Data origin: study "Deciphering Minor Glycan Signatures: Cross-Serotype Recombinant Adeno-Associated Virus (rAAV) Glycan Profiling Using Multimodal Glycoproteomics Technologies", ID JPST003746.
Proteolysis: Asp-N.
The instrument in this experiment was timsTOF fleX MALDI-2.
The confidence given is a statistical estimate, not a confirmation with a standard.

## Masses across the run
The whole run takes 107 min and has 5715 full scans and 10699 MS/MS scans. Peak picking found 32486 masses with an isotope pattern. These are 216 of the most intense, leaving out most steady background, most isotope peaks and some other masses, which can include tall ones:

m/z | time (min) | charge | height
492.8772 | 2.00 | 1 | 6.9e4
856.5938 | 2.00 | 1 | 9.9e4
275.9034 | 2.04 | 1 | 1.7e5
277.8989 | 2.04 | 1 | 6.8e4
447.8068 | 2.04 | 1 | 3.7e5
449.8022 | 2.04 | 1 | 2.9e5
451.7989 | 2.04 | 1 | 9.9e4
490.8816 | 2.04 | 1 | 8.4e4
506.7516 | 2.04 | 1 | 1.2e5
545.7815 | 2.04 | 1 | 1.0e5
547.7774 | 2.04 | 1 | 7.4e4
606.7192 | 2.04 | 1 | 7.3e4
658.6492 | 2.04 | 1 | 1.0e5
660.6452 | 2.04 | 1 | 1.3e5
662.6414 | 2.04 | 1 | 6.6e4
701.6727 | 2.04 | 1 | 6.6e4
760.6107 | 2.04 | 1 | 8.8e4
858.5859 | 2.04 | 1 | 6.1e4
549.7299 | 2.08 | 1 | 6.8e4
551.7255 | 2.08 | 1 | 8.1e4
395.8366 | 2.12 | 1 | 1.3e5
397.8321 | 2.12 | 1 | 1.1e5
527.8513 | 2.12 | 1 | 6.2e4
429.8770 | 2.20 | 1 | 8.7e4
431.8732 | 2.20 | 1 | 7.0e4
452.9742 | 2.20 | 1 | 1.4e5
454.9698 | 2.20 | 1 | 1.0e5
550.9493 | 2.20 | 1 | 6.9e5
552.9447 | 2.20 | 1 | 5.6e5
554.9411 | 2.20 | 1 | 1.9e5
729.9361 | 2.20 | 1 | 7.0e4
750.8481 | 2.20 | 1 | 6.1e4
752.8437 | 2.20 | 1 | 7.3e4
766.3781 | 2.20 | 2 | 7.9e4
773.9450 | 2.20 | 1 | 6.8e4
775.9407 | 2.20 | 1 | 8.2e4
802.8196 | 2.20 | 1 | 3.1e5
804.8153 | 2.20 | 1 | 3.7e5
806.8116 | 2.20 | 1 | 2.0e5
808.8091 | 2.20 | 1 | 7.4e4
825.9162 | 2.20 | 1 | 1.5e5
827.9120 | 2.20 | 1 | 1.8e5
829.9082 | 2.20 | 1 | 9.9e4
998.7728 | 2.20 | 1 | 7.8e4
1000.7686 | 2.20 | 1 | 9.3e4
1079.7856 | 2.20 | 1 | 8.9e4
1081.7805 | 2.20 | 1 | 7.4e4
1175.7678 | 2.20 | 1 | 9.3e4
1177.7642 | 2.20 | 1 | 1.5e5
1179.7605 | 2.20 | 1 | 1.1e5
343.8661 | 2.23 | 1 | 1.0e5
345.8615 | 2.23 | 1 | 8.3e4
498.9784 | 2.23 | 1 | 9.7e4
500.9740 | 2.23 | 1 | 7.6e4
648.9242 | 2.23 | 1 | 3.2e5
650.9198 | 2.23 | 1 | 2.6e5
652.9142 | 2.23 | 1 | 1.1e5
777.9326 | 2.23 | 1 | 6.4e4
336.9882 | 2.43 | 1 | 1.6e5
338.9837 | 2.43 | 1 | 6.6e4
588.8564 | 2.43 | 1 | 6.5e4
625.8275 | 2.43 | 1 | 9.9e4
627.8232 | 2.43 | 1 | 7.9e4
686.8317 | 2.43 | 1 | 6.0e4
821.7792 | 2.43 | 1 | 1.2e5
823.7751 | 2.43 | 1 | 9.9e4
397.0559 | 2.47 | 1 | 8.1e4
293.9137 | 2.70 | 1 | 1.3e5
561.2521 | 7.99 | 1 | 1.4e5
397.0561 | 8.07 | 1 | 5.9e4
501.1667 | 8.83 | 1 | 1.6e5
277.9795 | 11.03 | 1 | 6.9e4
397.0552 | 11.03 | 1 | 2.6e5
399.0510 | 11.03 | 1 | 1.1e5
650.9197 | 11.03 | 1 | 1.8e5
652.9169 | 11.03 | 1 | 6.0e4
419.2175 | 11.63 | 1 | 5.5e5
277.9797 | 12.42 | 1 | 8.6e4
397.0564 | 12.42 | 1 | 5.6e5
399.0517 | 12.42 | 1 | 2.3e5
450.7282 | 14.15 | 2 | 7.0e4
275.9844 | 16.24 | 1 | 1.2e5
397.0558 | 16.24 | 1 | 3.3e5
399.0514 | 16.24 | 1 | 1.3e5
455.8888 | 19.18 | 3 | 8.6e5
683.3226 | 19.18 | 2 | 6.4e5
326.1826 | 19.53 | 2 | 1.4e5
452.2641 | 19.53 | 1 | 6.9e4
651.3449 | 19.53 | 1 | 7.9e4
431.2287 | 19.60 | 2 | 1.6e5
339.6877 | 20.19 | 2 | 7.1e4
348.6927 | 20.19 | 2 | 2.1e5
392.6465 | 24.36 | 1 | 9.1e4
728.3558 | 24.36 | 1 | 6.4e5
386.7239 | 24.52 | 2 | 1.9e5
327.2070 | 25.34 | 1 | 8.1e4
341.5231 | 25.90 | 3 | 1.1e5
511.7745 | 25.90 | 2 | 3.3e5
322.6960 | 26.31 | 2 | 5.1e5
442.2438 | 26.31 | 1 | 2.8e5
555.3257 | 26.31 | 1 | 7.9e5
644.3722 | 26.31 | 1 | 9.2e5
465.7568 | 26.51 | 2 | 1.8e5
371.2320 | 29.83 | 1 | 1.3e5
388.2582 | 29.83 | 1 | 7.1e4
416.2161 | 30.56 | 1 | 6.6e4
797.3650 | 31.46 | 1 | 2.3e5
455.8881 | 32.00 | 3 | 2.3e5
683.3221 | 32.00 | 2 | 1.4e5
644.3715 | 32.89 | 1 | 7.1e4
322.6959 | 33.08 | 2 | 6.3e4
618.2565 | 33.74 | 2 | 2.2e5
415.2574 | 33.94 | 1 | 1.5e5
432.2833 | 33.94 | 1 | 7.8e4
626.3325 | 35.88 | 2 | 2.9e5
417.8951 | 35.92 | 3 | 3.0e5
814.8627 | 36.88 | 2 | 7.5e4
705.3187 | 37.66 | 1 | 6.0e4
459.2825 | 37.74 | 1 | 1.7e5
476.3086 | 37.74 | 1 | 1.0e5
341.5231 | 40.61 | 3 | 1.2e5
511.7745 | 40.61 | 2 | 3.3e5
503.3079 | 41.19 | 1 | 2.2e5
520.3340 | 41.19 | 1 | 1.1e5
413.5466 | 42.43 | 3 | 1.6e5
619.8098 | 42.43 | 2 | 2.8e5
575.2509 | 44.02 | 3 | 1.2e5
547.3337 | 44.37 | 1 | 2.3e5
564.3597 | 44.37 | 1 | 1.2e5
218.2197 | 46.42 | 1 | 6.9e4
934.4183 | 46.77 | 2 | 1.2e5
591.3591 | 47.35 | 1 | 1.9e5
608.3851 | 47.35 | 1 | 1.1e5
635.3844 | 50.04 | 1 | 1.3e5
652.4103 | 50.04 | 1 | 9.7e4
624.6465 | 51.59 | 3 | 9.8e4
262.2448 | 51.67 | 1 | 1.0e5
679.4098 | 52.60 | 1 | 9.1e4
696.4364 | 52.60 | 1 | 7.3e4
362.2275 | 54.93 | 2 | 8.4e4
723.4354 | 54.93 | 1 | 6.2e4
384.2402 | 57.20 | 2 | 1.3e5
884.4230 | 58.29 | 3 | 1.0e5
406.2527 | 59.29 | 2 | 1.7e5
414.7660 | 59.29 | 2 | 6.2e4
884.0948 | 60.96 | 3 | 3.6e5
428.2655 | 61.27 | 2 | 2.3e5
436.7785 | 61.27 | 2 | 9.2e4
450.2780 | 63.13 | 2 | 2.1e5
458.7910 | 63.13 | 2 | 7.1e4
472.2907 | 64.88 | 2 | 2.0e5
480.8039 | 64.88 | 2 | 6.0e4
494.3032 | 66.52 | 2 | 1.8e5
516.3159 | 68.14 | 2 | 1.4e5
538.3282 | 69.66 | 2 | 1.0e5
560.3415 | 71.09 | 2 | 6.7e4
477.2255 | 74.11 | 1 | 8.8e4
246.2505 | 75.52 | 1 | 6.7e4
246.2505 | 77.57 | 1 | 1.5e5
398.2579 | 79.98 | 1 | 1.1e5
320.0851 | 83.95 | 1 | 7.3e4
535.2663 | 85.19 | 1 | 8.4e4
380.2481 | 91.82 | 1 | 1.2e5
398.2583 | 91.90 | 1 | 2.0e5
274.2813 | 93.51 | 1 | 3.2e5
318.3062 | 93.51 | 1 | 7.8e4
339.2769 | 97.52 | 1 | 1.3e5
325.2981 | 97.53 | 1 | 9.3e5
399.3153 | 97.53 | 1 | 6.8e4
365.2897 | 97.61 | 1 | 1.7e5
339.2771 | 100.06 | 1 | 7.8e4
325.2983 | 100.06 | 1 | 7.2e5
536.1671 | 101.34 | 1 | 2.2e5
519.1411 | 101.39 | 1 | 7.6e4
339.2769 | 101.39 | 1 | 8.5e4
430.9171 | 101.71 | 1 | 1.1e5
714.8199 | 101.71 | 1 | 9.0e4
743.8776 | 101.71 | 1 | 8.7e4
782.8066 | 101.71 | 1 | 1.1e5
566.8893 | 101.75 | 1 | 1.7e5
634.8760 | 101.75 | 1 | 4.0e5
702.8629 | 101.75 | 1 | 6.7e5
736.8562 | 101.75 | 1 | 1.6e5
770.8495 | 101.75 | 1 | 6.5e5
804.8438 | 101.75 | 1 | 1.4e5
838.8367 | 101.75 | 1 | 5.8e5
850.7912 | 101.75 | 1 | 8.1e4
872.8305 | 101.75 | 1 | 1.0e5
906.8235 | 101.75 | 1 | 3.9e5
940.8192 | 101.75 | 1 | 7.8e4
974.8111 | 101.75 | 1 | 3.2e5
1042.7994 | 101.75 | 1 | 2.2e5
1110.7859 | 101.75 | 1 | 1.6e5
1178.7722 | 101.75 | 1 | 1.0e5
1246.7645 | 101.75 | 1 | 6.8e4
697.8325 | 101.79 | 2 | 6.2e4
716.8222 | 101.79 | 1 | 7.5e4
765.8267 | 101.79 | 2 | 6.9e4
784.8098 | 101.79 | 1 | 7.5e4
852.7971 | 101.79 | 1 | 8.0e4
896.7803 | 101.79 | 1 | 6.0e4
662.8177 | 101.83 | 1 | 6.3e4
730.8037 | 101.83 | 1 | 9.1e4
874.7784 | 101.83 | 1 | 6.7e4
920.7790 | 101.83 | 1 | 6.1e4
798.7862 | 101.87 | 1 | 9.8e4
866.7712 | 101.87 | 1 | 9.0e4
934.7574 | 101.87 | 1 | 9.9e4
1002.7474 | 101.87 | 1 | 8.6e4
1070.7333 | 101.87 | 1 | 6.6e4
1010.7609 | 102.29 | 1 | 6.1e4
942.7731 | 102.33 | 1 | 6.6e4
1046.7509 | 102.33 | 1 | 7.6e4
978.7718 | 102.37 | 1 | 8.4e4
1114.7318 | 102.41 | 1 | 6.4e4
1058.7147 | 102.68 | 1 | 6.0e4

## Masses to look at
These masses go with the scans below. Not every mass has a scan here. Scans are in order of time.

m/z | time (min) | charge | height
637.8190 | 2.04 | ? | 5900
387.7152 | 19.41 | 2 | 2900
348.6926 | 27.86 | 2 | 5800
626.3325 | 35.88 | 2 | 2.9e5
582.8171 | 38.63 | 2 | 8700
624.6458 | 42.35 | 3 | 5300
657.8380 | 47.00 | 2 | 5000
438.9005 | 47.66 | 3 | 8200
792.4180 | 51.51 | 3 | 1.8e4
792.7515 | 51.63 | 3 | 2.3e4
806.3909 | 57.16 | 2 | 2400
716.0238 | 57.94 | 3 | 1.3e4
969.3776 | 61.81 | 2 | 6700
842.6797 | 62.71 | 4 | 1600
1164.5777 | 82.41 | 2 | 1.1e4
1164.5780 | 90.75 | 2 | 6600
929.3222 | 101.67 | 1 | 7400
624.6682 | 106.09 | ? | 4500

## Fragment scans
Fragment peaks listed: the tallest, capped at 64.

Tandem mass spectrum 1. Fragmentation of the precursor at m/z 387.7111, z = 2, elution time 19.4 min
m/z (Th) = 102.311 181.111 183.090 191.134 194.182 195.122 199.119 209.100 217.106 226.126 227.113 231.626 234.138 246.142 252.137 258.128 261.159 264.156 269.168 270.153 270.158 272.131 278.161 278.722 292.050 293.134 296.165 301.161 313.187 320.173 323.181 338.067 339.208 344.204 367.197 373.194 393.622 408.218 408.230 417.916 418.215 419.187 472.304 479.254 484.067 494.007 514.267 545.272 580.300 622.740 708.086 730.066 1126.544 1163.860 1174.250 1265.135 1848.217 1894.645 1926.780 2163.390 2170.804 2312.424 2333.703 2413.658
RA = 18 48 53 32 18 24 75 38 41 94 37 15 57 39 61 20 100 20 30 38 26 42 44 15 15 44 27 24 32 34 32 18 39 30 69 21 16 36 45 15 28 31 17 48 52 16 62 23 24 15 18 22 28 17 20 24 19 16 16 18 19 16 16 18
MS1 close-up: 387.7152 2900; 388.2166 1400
Candidates: {"PPTAFNK": 0.75}
Matched peaks: 261.159 is y2 | 296.165 is b3 | 367.197 is b4 | 408.230 is y3 | 479.254 is y4 | 514.267 is b5 | 580.300 is y5

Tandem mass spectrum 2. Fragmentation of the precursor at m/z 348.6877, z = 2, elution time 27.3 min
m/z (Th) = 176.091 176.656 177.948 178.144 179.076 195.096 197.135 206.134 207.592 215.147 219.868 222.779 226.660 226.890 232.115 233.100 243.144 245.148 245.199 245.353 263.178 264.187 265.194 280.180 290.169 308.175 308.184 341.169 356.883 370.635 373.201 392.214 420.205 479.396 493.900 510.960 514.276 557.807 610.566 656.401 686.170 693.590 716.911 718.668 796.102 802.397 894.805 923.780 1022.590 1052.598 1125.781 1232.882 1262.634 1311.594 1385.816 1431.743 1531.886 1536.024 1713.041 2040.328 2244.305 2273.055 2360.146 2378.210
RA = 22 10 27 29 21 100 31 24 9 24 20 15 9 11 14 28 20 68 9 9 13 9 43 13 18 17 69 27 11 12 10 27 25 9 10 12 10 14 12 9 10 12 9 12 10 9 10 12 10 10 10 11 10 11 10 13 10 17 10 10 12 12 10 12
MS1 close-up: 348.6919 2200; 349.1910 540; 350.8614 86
Candidates: no reliable match

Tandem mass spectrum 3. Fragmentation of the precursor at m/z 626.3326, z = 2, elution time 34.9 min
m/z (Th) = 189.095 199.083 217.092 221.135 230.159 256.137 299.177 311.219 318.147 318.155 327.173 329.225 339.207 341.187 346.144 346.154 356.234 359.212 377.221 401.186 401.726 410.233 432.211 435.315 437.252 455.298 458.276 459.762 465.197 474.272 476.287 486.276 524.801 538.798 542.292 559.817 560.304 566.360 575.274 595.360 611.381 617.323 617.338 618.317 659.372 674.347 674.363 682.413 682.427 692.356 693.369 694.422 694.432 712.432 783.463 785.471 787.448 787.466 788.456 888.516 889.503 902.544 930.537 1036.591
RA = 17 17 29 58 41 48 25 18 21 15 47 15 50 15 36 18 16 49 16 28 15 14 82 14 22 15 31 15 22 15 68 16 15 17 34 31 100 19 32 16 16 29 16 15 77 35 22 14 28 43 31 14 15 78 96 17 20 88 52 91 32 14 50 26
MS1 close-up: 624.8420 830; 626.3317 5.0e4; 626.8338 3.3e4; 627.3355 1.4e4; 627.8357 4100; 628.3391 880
Candidates: {"DTFTKVKPSAAS": 0.90}
Matched peaks: 377.221 is internal FTK | 401.726 is b7-H2O++ | 432.211 is y5 | 465.197 is b4 | 476.287 is internal FTKV | 542.292 is y6-H2O | 559.817 is y11-H2O++ | 560.304 is y6 | 617.323 is p-H2O++ | 659.372 is y7 | 674.347 is b6-H2O | 692.356 is b6 | 787.466 is y8 | 888.516 is y9

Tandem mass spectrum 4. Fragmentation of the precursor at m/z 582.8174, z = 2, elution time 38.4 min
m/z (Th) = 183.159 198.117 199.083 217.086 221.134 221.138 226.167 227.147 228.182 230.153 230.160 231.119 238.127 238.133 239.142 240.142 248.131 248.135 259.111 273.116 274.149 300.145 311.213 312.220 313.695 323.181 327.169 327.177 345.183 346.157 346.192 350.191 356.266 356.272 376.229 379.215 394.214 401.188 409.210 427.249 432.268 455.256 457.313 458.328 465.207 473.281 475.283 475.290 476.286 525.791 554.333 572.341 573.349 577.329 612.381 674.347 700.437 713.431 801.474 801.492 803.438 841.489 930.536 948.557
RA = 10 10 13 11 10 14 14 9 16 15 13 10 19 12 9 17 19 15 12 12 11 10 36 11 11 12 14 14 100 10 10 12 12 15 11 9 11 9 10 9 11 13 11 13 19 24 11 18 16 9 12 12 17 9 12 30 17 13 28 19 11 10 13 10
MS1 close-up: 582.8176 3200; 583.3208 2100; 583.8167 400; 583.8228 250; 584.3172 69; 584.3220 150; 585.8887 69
Relative to scan 3, the neutral mass is about 87.03 Da lighter. The peaks in common include scan 3's b4. Moved by the same mass: that scan's y5 to 345.183 (y4 here), y6 to 473.281 (y5 here), y7 to 572.341 (y6 here), y8 to 700.437 (y7 here), y9 to 801.492 (y8 here).
Candidates: {"DTFTKVKPSAA": 0.99}
Matched peaks: 217.086 is b2 | 248.131 is y3 | 327.169 is y4-H2O | 345.183 is y4 | 356.272 is internal KVK | 455.256 is y5-H2O | 465.207 is b4 | 473.281 is y5 | 554.333 is y6-H2O | 572.341 is y6 | 674.347 is b6-H2O | 700.437 is y7 | 801.492 is y8 | 803.438 is b7-NH3 | 930.536 is y9-H2O | 948.557 is y9

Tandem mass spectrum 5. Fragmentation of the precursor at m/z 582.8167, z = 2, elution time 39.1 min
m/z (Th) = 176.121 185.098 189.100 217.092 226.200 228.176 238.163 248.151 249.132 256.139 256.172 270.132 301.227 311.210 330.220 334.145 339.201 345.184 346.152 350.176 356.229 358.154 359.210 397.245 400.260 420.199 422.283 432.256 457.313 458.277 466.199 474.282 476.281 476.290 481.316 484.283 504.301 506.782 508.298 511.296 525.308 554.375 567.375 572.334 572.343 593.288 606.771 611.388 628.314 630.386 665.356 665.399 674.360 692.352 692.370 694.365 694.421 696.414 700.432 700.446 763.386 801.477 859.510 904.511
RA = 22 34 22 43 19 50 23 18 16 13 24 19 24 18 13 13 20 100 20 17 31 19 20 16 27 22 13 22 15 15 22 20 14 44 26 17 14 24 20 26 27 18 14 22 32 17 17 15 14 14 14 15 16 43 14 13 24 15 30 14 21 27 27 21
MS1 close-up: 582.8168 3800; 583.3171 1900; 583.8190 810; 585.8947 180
The same precursor as scan 4. Recurring here: scan 4's y6, y7 and y8.
Candidates: {"DTFTKVKPSAA": 0.70}
Matched peaks: 525.308 is y10++ | 572.343 is y6 | 593.288 is b5 | 674.360 is b6-H2O | 692.370 is b6 | 700.432 is y7 | 801.477 is y8

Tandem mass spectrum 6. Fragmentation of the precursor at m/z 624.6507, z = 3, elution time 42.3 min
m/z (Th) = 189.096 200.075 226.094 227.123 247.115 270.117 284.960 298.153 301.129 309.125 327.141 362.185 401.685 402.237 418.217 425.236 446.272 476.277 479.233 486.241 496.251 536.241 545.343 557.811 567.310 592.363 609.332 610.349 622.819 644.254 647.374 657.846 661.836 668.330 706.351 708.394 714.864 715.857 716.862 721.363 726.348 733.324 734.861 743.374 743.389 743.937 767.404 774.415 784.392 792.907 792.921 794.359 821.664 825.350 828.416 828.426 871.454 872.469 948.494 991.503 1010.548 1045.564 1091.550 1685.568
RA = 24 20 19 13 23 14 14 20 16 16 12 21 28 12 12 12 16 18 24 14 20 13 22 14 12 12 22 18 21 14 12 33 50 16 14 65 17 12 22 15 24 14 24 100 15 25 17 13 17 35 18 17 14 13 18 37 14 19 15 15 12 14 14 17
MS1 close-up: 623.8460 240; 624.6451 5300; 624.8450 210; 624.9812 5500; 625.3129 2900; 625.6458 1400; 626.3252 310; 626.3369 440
Candidates: {"ESAVGNAESRYVLTGRY": 0.90}
Matched peaks: 496.251 is y4 | 536.241 is internal ESRY | 609.332 is y5 | 657.846 is y11++ | 706.351 is y12-NH3++ | 708.394 is y6 | 714.864 is y12++ | 734.861 is y13-NH3++ | 743.374 is y13++ | 784.392 is y14-NH3++ | 792.907 is y14++ | 828.426 is y15++ | 871.454 is y7 | 1010.548 is y8-NH3

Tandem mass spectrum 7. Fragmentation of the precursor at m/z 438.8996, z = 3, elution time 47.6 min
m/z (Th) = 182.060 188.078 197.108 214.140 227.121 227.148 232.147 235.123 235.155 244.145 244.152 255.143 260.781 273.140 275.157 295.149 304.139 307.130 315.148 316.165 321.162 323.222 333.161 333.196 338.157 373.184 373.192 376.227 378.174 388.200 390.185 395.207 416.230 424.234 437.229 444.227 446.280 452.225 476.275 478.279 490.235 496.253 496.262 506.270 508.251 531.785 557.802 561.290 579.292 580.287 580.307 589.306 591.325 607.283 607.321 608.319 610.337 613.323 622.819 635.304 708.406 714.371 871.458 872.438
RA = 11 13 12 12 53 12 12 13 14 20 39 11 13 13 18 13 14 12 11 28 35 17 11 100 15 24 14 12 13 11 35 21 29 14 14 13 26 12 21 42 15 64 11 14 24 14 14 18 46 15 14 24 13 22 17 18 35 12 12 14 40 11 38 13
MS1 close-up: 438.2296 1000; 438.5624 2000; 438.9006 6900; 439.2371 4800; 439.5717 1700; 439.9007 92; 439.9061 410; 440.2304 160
Against scan 6, the neutral mass is about 557.25 Da lighter. The peaks in common include that scan's y4, y6 and y7.
Candidates: {"AESRYVLTGRY": 0.99}
Matched peaks: 378.174 is y3-NH3 | 395.207 is y3 | 416.230 is a4 | 444.227 is b4 | 452.225 is b8-NH3++ | 496.253 is y4 | 557.802 is y9++ | 579.292 is a5 | 591.325 is y5-H2O | 607.283 is b5 | 613.323 is y10-H2O++ | 708.406 is y6 | 871.458 is y7

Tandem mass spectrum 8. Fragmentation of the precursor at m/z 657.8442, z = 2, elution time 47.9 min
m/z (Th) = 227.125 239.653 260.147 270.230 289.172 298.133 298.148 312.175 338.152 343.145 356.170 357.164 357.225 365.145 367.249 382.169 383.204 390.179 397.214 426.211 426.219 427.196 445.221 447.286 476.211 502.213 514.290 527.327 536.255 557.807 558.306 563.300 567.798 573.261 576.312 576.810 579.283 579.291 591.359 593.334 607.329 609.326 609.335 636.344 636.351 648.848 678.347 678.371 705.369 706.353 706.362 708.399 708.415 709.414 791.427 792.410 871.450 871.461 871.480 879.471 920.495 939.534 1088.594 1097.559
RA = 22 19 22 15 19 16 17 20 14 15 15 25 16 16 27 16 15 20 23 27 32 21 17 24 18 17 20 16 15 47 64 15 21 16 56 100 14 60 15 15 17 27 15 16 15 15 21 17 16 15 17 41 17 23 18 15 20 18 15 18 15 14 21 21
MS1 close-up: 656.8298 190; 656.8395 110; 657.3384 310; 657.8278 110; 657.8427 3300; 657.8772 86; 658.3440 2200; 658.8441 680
The same neutral mass as scan 7, at another charge and at about the same time. Recurring here: scan 7's y6, y7 and y9++.
Candidates: {"AESRYVLTGRY": 0.99}
Matched peaks: 426.211 is b4-H2O | 427.196 is b4-NH3 | 514.290 is y8++ | 557.807 is y9++ | 558.306 is b10-H2O++ | 609.335 is y5 | 648.848 is p-H2O++ | 706.353 is b6 | 708.399 is y6 | 871.461 is y7 | 920.495 is b8 | 1097.559 is y9-NH3

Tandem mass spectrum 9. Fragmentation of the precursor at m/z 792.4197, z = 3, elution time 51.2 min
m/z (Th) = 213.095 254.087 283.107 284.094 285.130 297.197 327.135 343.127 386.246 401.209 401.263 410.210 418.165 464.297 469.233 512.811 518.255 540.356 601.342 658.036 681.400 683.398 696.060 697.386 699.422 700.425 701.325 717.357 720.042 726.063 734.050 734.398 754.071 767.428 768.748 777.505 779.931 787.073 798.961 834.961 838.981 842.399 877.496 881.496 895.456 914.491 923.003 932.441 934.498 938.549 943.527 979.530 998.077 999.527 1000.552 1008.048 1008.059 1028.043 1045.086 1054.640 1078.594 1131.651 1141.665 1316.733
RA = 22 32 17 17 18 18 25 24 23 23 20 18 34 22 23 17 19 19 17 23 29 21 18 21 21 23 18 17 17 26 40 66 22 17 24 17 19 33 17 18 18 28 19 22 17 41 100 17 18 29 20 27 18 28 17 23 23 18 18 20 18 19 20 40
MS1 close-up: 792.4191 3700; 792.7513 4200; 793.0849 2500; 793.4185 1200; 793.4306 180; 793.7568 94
Candidates: {"DSSAGIGKSGAQPAKKRLNFGQTG": 0.60}
Matched peaks: 343.127 is b4-H2O | 418.165 is b5 | 601.342 is y11-H2O++ | 696.060 is y21+++ | 754.071 is y23+++ | 842.399 is b10-H2O | 914.491 is y18-NH3++ | 923.003 is y18++ | 1008.059 is y20++ | 1078.594 is y22-NH3++ | 1316.733 is y12

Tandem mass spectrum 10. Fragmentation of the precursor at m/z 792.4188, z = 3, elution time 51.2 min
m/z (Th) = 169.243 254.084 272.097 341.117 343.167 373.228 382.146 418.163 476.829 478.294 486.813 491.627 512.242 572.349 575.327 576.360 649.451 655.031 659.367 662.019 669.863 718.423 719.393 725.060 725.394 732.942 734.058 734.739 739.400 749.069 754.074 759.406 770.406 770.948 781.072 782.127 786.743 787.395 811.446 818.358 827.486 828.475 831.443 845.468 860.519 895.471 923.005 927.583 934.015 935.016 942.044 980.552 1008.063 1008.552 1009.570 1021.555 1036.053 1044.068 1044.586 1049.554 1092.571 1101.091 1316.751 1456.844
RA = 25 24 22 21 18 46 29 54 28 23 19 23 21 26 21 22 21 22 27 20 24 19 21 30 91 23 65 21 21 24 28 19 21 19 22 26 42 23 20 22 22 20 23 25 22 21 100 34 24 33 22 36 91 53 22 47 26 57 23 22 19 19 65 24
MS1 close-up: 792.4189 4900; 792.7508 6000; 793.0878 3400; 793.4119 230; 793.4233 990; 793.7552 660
Candidates: {"DSSAGIGKSGAQPAKKRLNFGQTG": 0.90}
Matched peaks: 418.163 is b5 | 754.074 is y23+++ | 786.743 is p-NH3+++ | 811.446 is b17-H2O++ | 923.005 is y18++ | 934.015 is b19++ | 1008.063 is y20++ | 1036.053 is b21++ | 1316.751 is y12

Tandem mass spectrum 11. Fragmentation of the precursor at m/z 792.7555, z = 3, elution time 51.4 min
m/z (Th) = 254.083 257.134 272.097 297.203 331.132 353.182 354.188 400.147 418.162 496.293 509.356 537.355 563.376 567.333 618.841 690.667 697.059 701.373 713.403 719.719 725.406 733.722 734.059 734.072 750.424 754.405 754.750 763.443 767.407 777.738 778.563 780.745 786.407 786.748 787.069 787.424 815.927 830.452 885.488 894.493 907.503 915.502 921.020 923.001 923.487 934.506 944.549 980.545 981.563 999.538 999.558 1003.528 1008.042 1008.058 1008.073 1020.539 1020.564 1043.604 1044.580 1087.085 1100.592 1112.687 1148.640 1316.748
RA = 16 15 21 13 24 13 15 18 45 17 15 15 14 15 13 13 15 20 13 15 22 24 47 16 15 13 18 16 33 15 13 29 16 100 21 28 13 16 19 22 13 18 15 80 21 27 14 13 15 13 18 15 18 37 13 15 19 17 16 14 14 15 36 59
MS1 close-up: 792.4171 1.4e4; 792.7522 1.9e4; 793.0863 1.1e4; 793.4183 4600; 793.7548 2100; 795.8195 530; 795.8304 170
Candidates: {"DSSAGIGKSGAQPAKKRLNFGQTG via the M+1 peak": 0.90}
Matched peaks: 400.147 is b5-H2O | 418.162 is b5 | 786.407 is p-H2O+++ | 786.748 is p-NH3+++ | 830.452 is y16++ | 885.488 is y17-H2O++ | 894.493 is y17++ | 923.001 is y18++ | 999.538 is y20-NH3++ | 1003.528 is y9-NH3 | 1008.058 is y20++ | 1020.564 is y9 | 1087.085 is y22++ | 1148.640 is y10 | 1316.748 is y12

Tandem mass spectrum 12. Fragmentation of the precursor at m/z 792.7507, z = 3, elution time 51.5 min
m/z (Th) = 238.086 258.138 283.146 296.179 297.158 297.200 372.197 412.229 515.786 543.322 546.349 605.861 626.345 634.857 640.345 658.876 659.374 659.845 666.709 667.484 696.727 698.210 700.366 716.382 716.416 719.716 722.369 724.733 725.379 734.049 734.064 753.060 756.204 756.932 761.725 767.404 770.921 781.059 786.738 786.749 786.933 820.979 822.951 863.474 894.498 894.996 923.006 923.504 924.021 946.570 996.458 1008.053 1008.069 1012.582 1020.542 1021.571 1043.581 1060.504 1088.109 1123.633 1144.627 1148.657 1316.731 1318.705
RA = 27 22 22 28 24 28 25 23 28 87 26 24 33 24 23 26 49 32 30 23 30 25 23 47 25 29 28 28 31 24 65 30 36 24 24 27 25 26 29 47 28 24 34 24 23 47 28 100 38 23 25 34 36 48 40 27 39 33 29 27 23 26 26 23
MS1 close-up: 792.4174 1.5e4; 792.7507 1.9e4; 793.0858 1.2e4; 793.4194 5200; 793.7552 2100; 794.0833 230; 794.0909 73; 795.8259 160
Candidates: {"DSSAGIGKSGAQPAKKRLNFGQTG via the M+1 peak": 0.90}
Matched peaks: 658.876 is y12++ | 659.374 is y12++ isotope | 786.749 is p-NH3+++ | 786.933 is y15++ | 894.498 is y17++ | 894.996 is y17++ isotope | 923.006 is y18++ | 923.504 is y18++ isotope | 1008.069 is y20++ | 1043.581 is y21++ | 1148.657 is y10 | 1316.731 is y12

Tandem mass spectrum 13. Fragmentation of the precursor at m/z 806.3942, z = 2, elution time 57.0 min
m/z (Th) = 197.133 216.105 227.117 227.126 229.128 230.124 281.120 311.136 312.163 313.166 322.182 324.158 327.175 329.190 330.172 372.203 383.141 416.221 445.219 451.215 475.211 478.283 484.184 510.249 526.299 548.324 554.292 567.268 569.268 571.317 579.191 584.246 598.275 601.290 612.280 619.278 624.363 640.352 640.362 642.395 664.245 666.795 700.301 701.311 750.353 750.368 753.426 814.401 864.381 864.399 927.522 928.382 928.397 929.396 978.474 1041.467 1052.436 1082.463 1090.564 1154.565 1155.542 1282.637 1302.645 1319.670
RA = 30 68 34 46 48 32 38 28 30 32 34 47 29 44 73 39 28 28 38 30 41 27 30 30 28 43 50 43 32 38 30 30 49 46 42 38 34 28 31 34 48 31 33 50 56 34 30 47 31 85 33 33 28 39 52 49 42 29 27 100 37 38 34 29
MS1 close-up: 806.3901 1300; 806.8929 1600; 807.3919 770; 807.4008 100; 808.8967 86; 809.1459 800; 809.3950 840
Candidates: {"DLTQLLNNM[Oxidation]RSQY": 0.99}
Matched peaks: 330.172 is b3 | 554.292 is b5-NH3 | 569.268 is y9-NH3++ | 571.317 is b5 | 700.301 is y5 | 750.353 is y6-CH4SO | 864.399 is y7-CH4SO | 928.397 is y7 | 1041.467 is y8 | 1090.564 is y9-CH4SO | 1154.565 is y9 | 1282.637 is y10 | 1302.645 is b11 | 1319.670 is y11-CH4SO

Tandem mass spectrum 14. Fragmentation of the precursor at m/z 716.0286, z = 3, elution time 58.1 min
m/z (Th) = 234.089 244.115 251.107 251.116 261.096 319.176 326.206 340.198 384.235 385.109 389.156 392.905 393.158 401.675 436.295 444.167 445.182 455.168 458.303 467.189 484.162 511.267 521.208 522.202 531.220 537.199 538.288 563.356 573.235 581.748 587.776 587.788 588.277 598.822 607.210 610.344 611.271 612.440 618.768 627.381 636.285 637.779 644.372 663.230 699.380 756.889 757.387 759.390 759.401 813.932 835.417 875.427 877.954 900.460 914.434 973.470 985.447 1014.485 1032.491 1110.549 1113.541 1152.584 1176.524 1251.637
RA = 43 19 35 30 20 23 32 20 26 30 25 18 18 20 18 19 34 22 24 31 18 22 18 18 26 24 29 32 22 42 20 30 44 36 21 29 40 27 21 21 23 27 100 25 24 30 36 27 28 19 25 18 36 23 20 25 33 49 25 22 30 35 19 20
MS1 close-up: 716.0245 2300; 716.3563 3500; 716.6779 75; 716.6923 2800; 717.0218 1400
Candidates: none found

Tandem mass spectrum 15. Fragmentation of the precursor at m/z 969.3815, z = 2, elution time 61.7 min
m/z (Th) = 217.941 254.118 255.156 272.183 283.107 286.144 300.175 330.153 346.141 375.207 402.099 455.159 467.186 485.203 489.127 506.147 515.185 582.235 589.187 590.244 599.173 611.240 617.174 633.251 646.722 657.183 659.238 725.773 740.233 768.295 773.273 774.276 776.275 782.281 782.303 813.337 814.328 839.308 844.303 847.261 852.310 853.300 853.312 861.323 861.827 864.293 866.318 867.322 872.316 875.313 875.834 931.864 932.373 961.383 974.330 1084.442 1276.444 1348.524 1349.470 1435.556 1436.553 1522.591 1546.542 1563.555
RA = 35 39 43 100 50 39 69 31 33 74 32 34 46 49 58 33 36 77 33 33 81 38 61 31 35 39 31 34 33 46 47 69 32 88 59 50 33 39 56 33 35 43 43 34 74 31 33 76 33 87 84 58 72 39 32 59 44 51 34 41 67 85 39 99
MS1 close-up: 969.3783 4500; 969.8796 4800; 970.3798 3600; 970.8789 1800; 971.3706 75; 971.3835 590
Candidates: {"DGVGSSSGNWHC[+45.9877]DSQWLG": 0.90}
Matched peaks: 254.118 is b3-H2O | 375.207 is y3 | 485.203 is b6-H2O | 590.244 is b7 | 773.273 is b15-H2O++ | 782.281 is b15++ | 866.318 is b16-H2O++ | 875.313 is b16++ | 931.864 is b17++ | 932.373 is b17++ isotope | 1084.442 is b11 | 1348.524 is y11 | 1435.556 is y12 | 1436.553 is y12 isotope | 1522.591 is y13 | 1546.542 is b15-NH3 | 1563.555 is b15

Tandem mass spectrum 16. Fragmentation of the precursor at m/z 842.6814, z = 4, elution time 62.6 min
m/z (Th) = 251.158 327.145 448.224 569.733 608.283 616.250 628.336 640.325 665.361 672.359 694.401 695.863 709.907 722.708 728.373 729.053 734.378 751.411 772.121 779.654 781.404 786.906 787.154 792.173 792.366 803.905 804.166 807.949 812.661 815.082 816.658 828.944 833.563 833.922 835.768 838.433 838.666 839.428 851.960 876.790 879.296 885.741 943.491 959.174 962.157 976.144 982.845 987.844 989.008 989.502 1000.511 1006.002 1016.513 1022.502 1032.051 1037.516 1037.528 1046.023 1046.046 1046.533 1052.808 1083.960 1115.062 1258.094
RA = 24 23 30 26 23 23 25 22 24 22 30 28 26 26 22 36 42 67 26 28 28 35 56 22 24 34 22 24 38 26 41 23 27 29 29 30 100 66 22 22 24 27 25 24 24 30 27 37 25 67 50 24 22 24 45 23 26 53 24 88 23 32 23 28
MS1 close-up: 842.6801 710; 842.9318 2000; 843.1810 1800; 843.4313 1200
Candidates: {"DRVITTSTRTWALPTYNNHLYKQISNSTS": 0.60}
Matched peaks: 608.283 is y6 | 751.411 is b13++ | 838.433 is p-NH3++++ | 962.157 is y25+++ | 989.008 is b17++ | 1037.516 is b18-NH3++ | 1046.046 is b18++

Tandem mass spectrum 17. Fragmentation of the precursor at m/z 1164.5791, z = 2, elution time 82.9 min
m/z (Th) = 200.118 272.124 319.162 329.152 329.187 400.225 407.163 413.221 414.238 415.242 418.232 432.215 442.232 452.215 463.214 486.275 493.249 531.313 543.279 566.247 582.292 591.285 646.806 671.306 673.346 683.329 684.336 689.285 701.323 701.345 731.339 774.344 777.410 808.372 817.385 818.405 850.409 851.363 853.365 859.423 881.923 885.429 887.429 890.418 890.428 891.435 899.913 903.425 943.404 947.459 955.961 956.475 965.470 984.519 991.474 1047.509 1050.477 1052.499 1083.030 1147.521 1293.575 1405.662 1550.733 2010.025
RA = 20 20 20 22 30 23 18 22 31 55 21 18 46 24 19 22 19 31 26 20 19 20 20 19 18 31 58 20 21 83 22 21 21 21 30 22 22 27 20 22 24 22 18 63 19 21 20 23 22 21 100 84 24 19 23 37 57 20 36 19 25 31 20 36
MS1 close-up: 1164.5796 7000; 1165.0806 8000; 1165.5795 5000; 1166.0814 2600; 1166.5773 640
Candidates: {"AEAGITGTWYNQLGSTFIVTAGA": 0.90}
Matched peaks: 272.124 is b3 | 319.162 is y4 | 400.225 is y5-H2O | 414.238 is a5 | 418.232 is y5 | 442.232 is b5 | 531.313 is y6 | 543.279 is b6 | 582.292 is b7-H2O | 683.329 is b8-H2O | 701.345 is b8 | 887.429 is b9 | 1050.477 is b10 | 1147.521 is b11-NH3 | 1405.662 is b13 | 2010.025 is b19

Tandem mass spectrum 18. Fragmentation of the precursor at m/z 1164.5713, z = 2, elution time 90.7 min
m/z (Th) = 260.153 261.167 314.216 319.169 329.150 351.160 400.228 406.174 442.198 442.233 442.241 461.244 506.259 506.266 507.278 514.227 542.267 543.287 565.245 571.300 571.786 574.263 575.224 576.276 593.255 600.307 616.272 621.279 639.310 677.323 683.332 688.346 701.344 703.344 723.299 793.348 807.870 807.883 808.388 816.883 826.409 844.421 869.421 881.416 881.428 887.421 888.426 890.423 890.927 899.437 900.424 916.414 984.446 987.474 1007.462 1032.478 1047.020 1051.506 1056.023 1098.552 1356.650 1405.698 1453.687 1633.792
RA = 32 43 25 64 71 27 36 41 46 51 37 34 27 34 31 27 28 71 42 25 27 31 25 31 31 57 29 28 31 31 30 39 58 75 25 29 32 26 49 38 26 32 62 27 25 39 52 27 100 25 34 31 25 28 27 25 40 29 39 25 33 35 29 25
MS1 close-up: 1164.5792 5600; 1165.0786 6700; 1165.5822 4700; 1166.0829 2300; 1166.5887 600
The same precursor as scan 17, but 8 min later. The peaks in common include scan 17's b5, b6, b8, b9 and y4.
Candidates: {"AEAGITGTWYNQLGSTFIVTAGA": 0.90}
Matched peaks: 319.169 is y4 | 329.150 is b4 | 400.228 is y5-H2O | 406.174 is internal YNQ | 442.233 is b5 | 543.287 is b6 | 565.245 is internal TWYN | 600.307 is b7 | 683.332 is b8-H2O | 701.344 is b8 | 869.421 is b9-H2O | 887.421 is b9 | 1032.478 is b10-H2O | 1405.698 is b13 | 1633.792 is b16-NH3

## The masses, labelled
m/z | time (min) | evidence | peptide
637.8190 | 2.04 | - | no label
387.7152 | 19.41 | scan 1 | PPTAFNK (uncertain)
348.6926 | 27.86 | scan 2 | no label
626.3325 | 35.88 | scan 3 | DTFTKVKPSAAS
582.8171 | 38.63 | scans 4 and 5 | DTFTKVKPSAA
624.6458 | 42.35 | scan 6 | ESAVGNAESRYVLTGRY
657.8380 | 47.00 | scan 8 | AESRYVLTGRY
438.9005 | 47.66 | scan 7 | AESRYVLTGRY
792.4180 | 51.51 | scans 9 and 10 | DSSAGIGKSGAQPAKKRLNFGQTG
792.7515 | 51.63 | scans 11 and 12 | DSSAGIGKSGAQPAKKRLNFGQTG via the M+1 peak
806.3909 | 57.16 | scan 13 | DLTQLLNNM[Oxidation]RSQY
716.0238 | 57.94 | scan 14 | no label
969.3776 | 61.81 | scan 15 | DGVGSSSGNWHC[+45.9877]DSQWLG
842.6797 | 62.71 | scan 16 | DRVITTSTRTWALPTYNNHLYKQISNSTS (uncertain)
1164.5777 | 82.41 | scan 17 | AEAGITGTWYNQLGSTFIVTAGA
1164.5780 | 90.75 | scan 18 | AEAGITGTWYNQLGSTFIVTAGA
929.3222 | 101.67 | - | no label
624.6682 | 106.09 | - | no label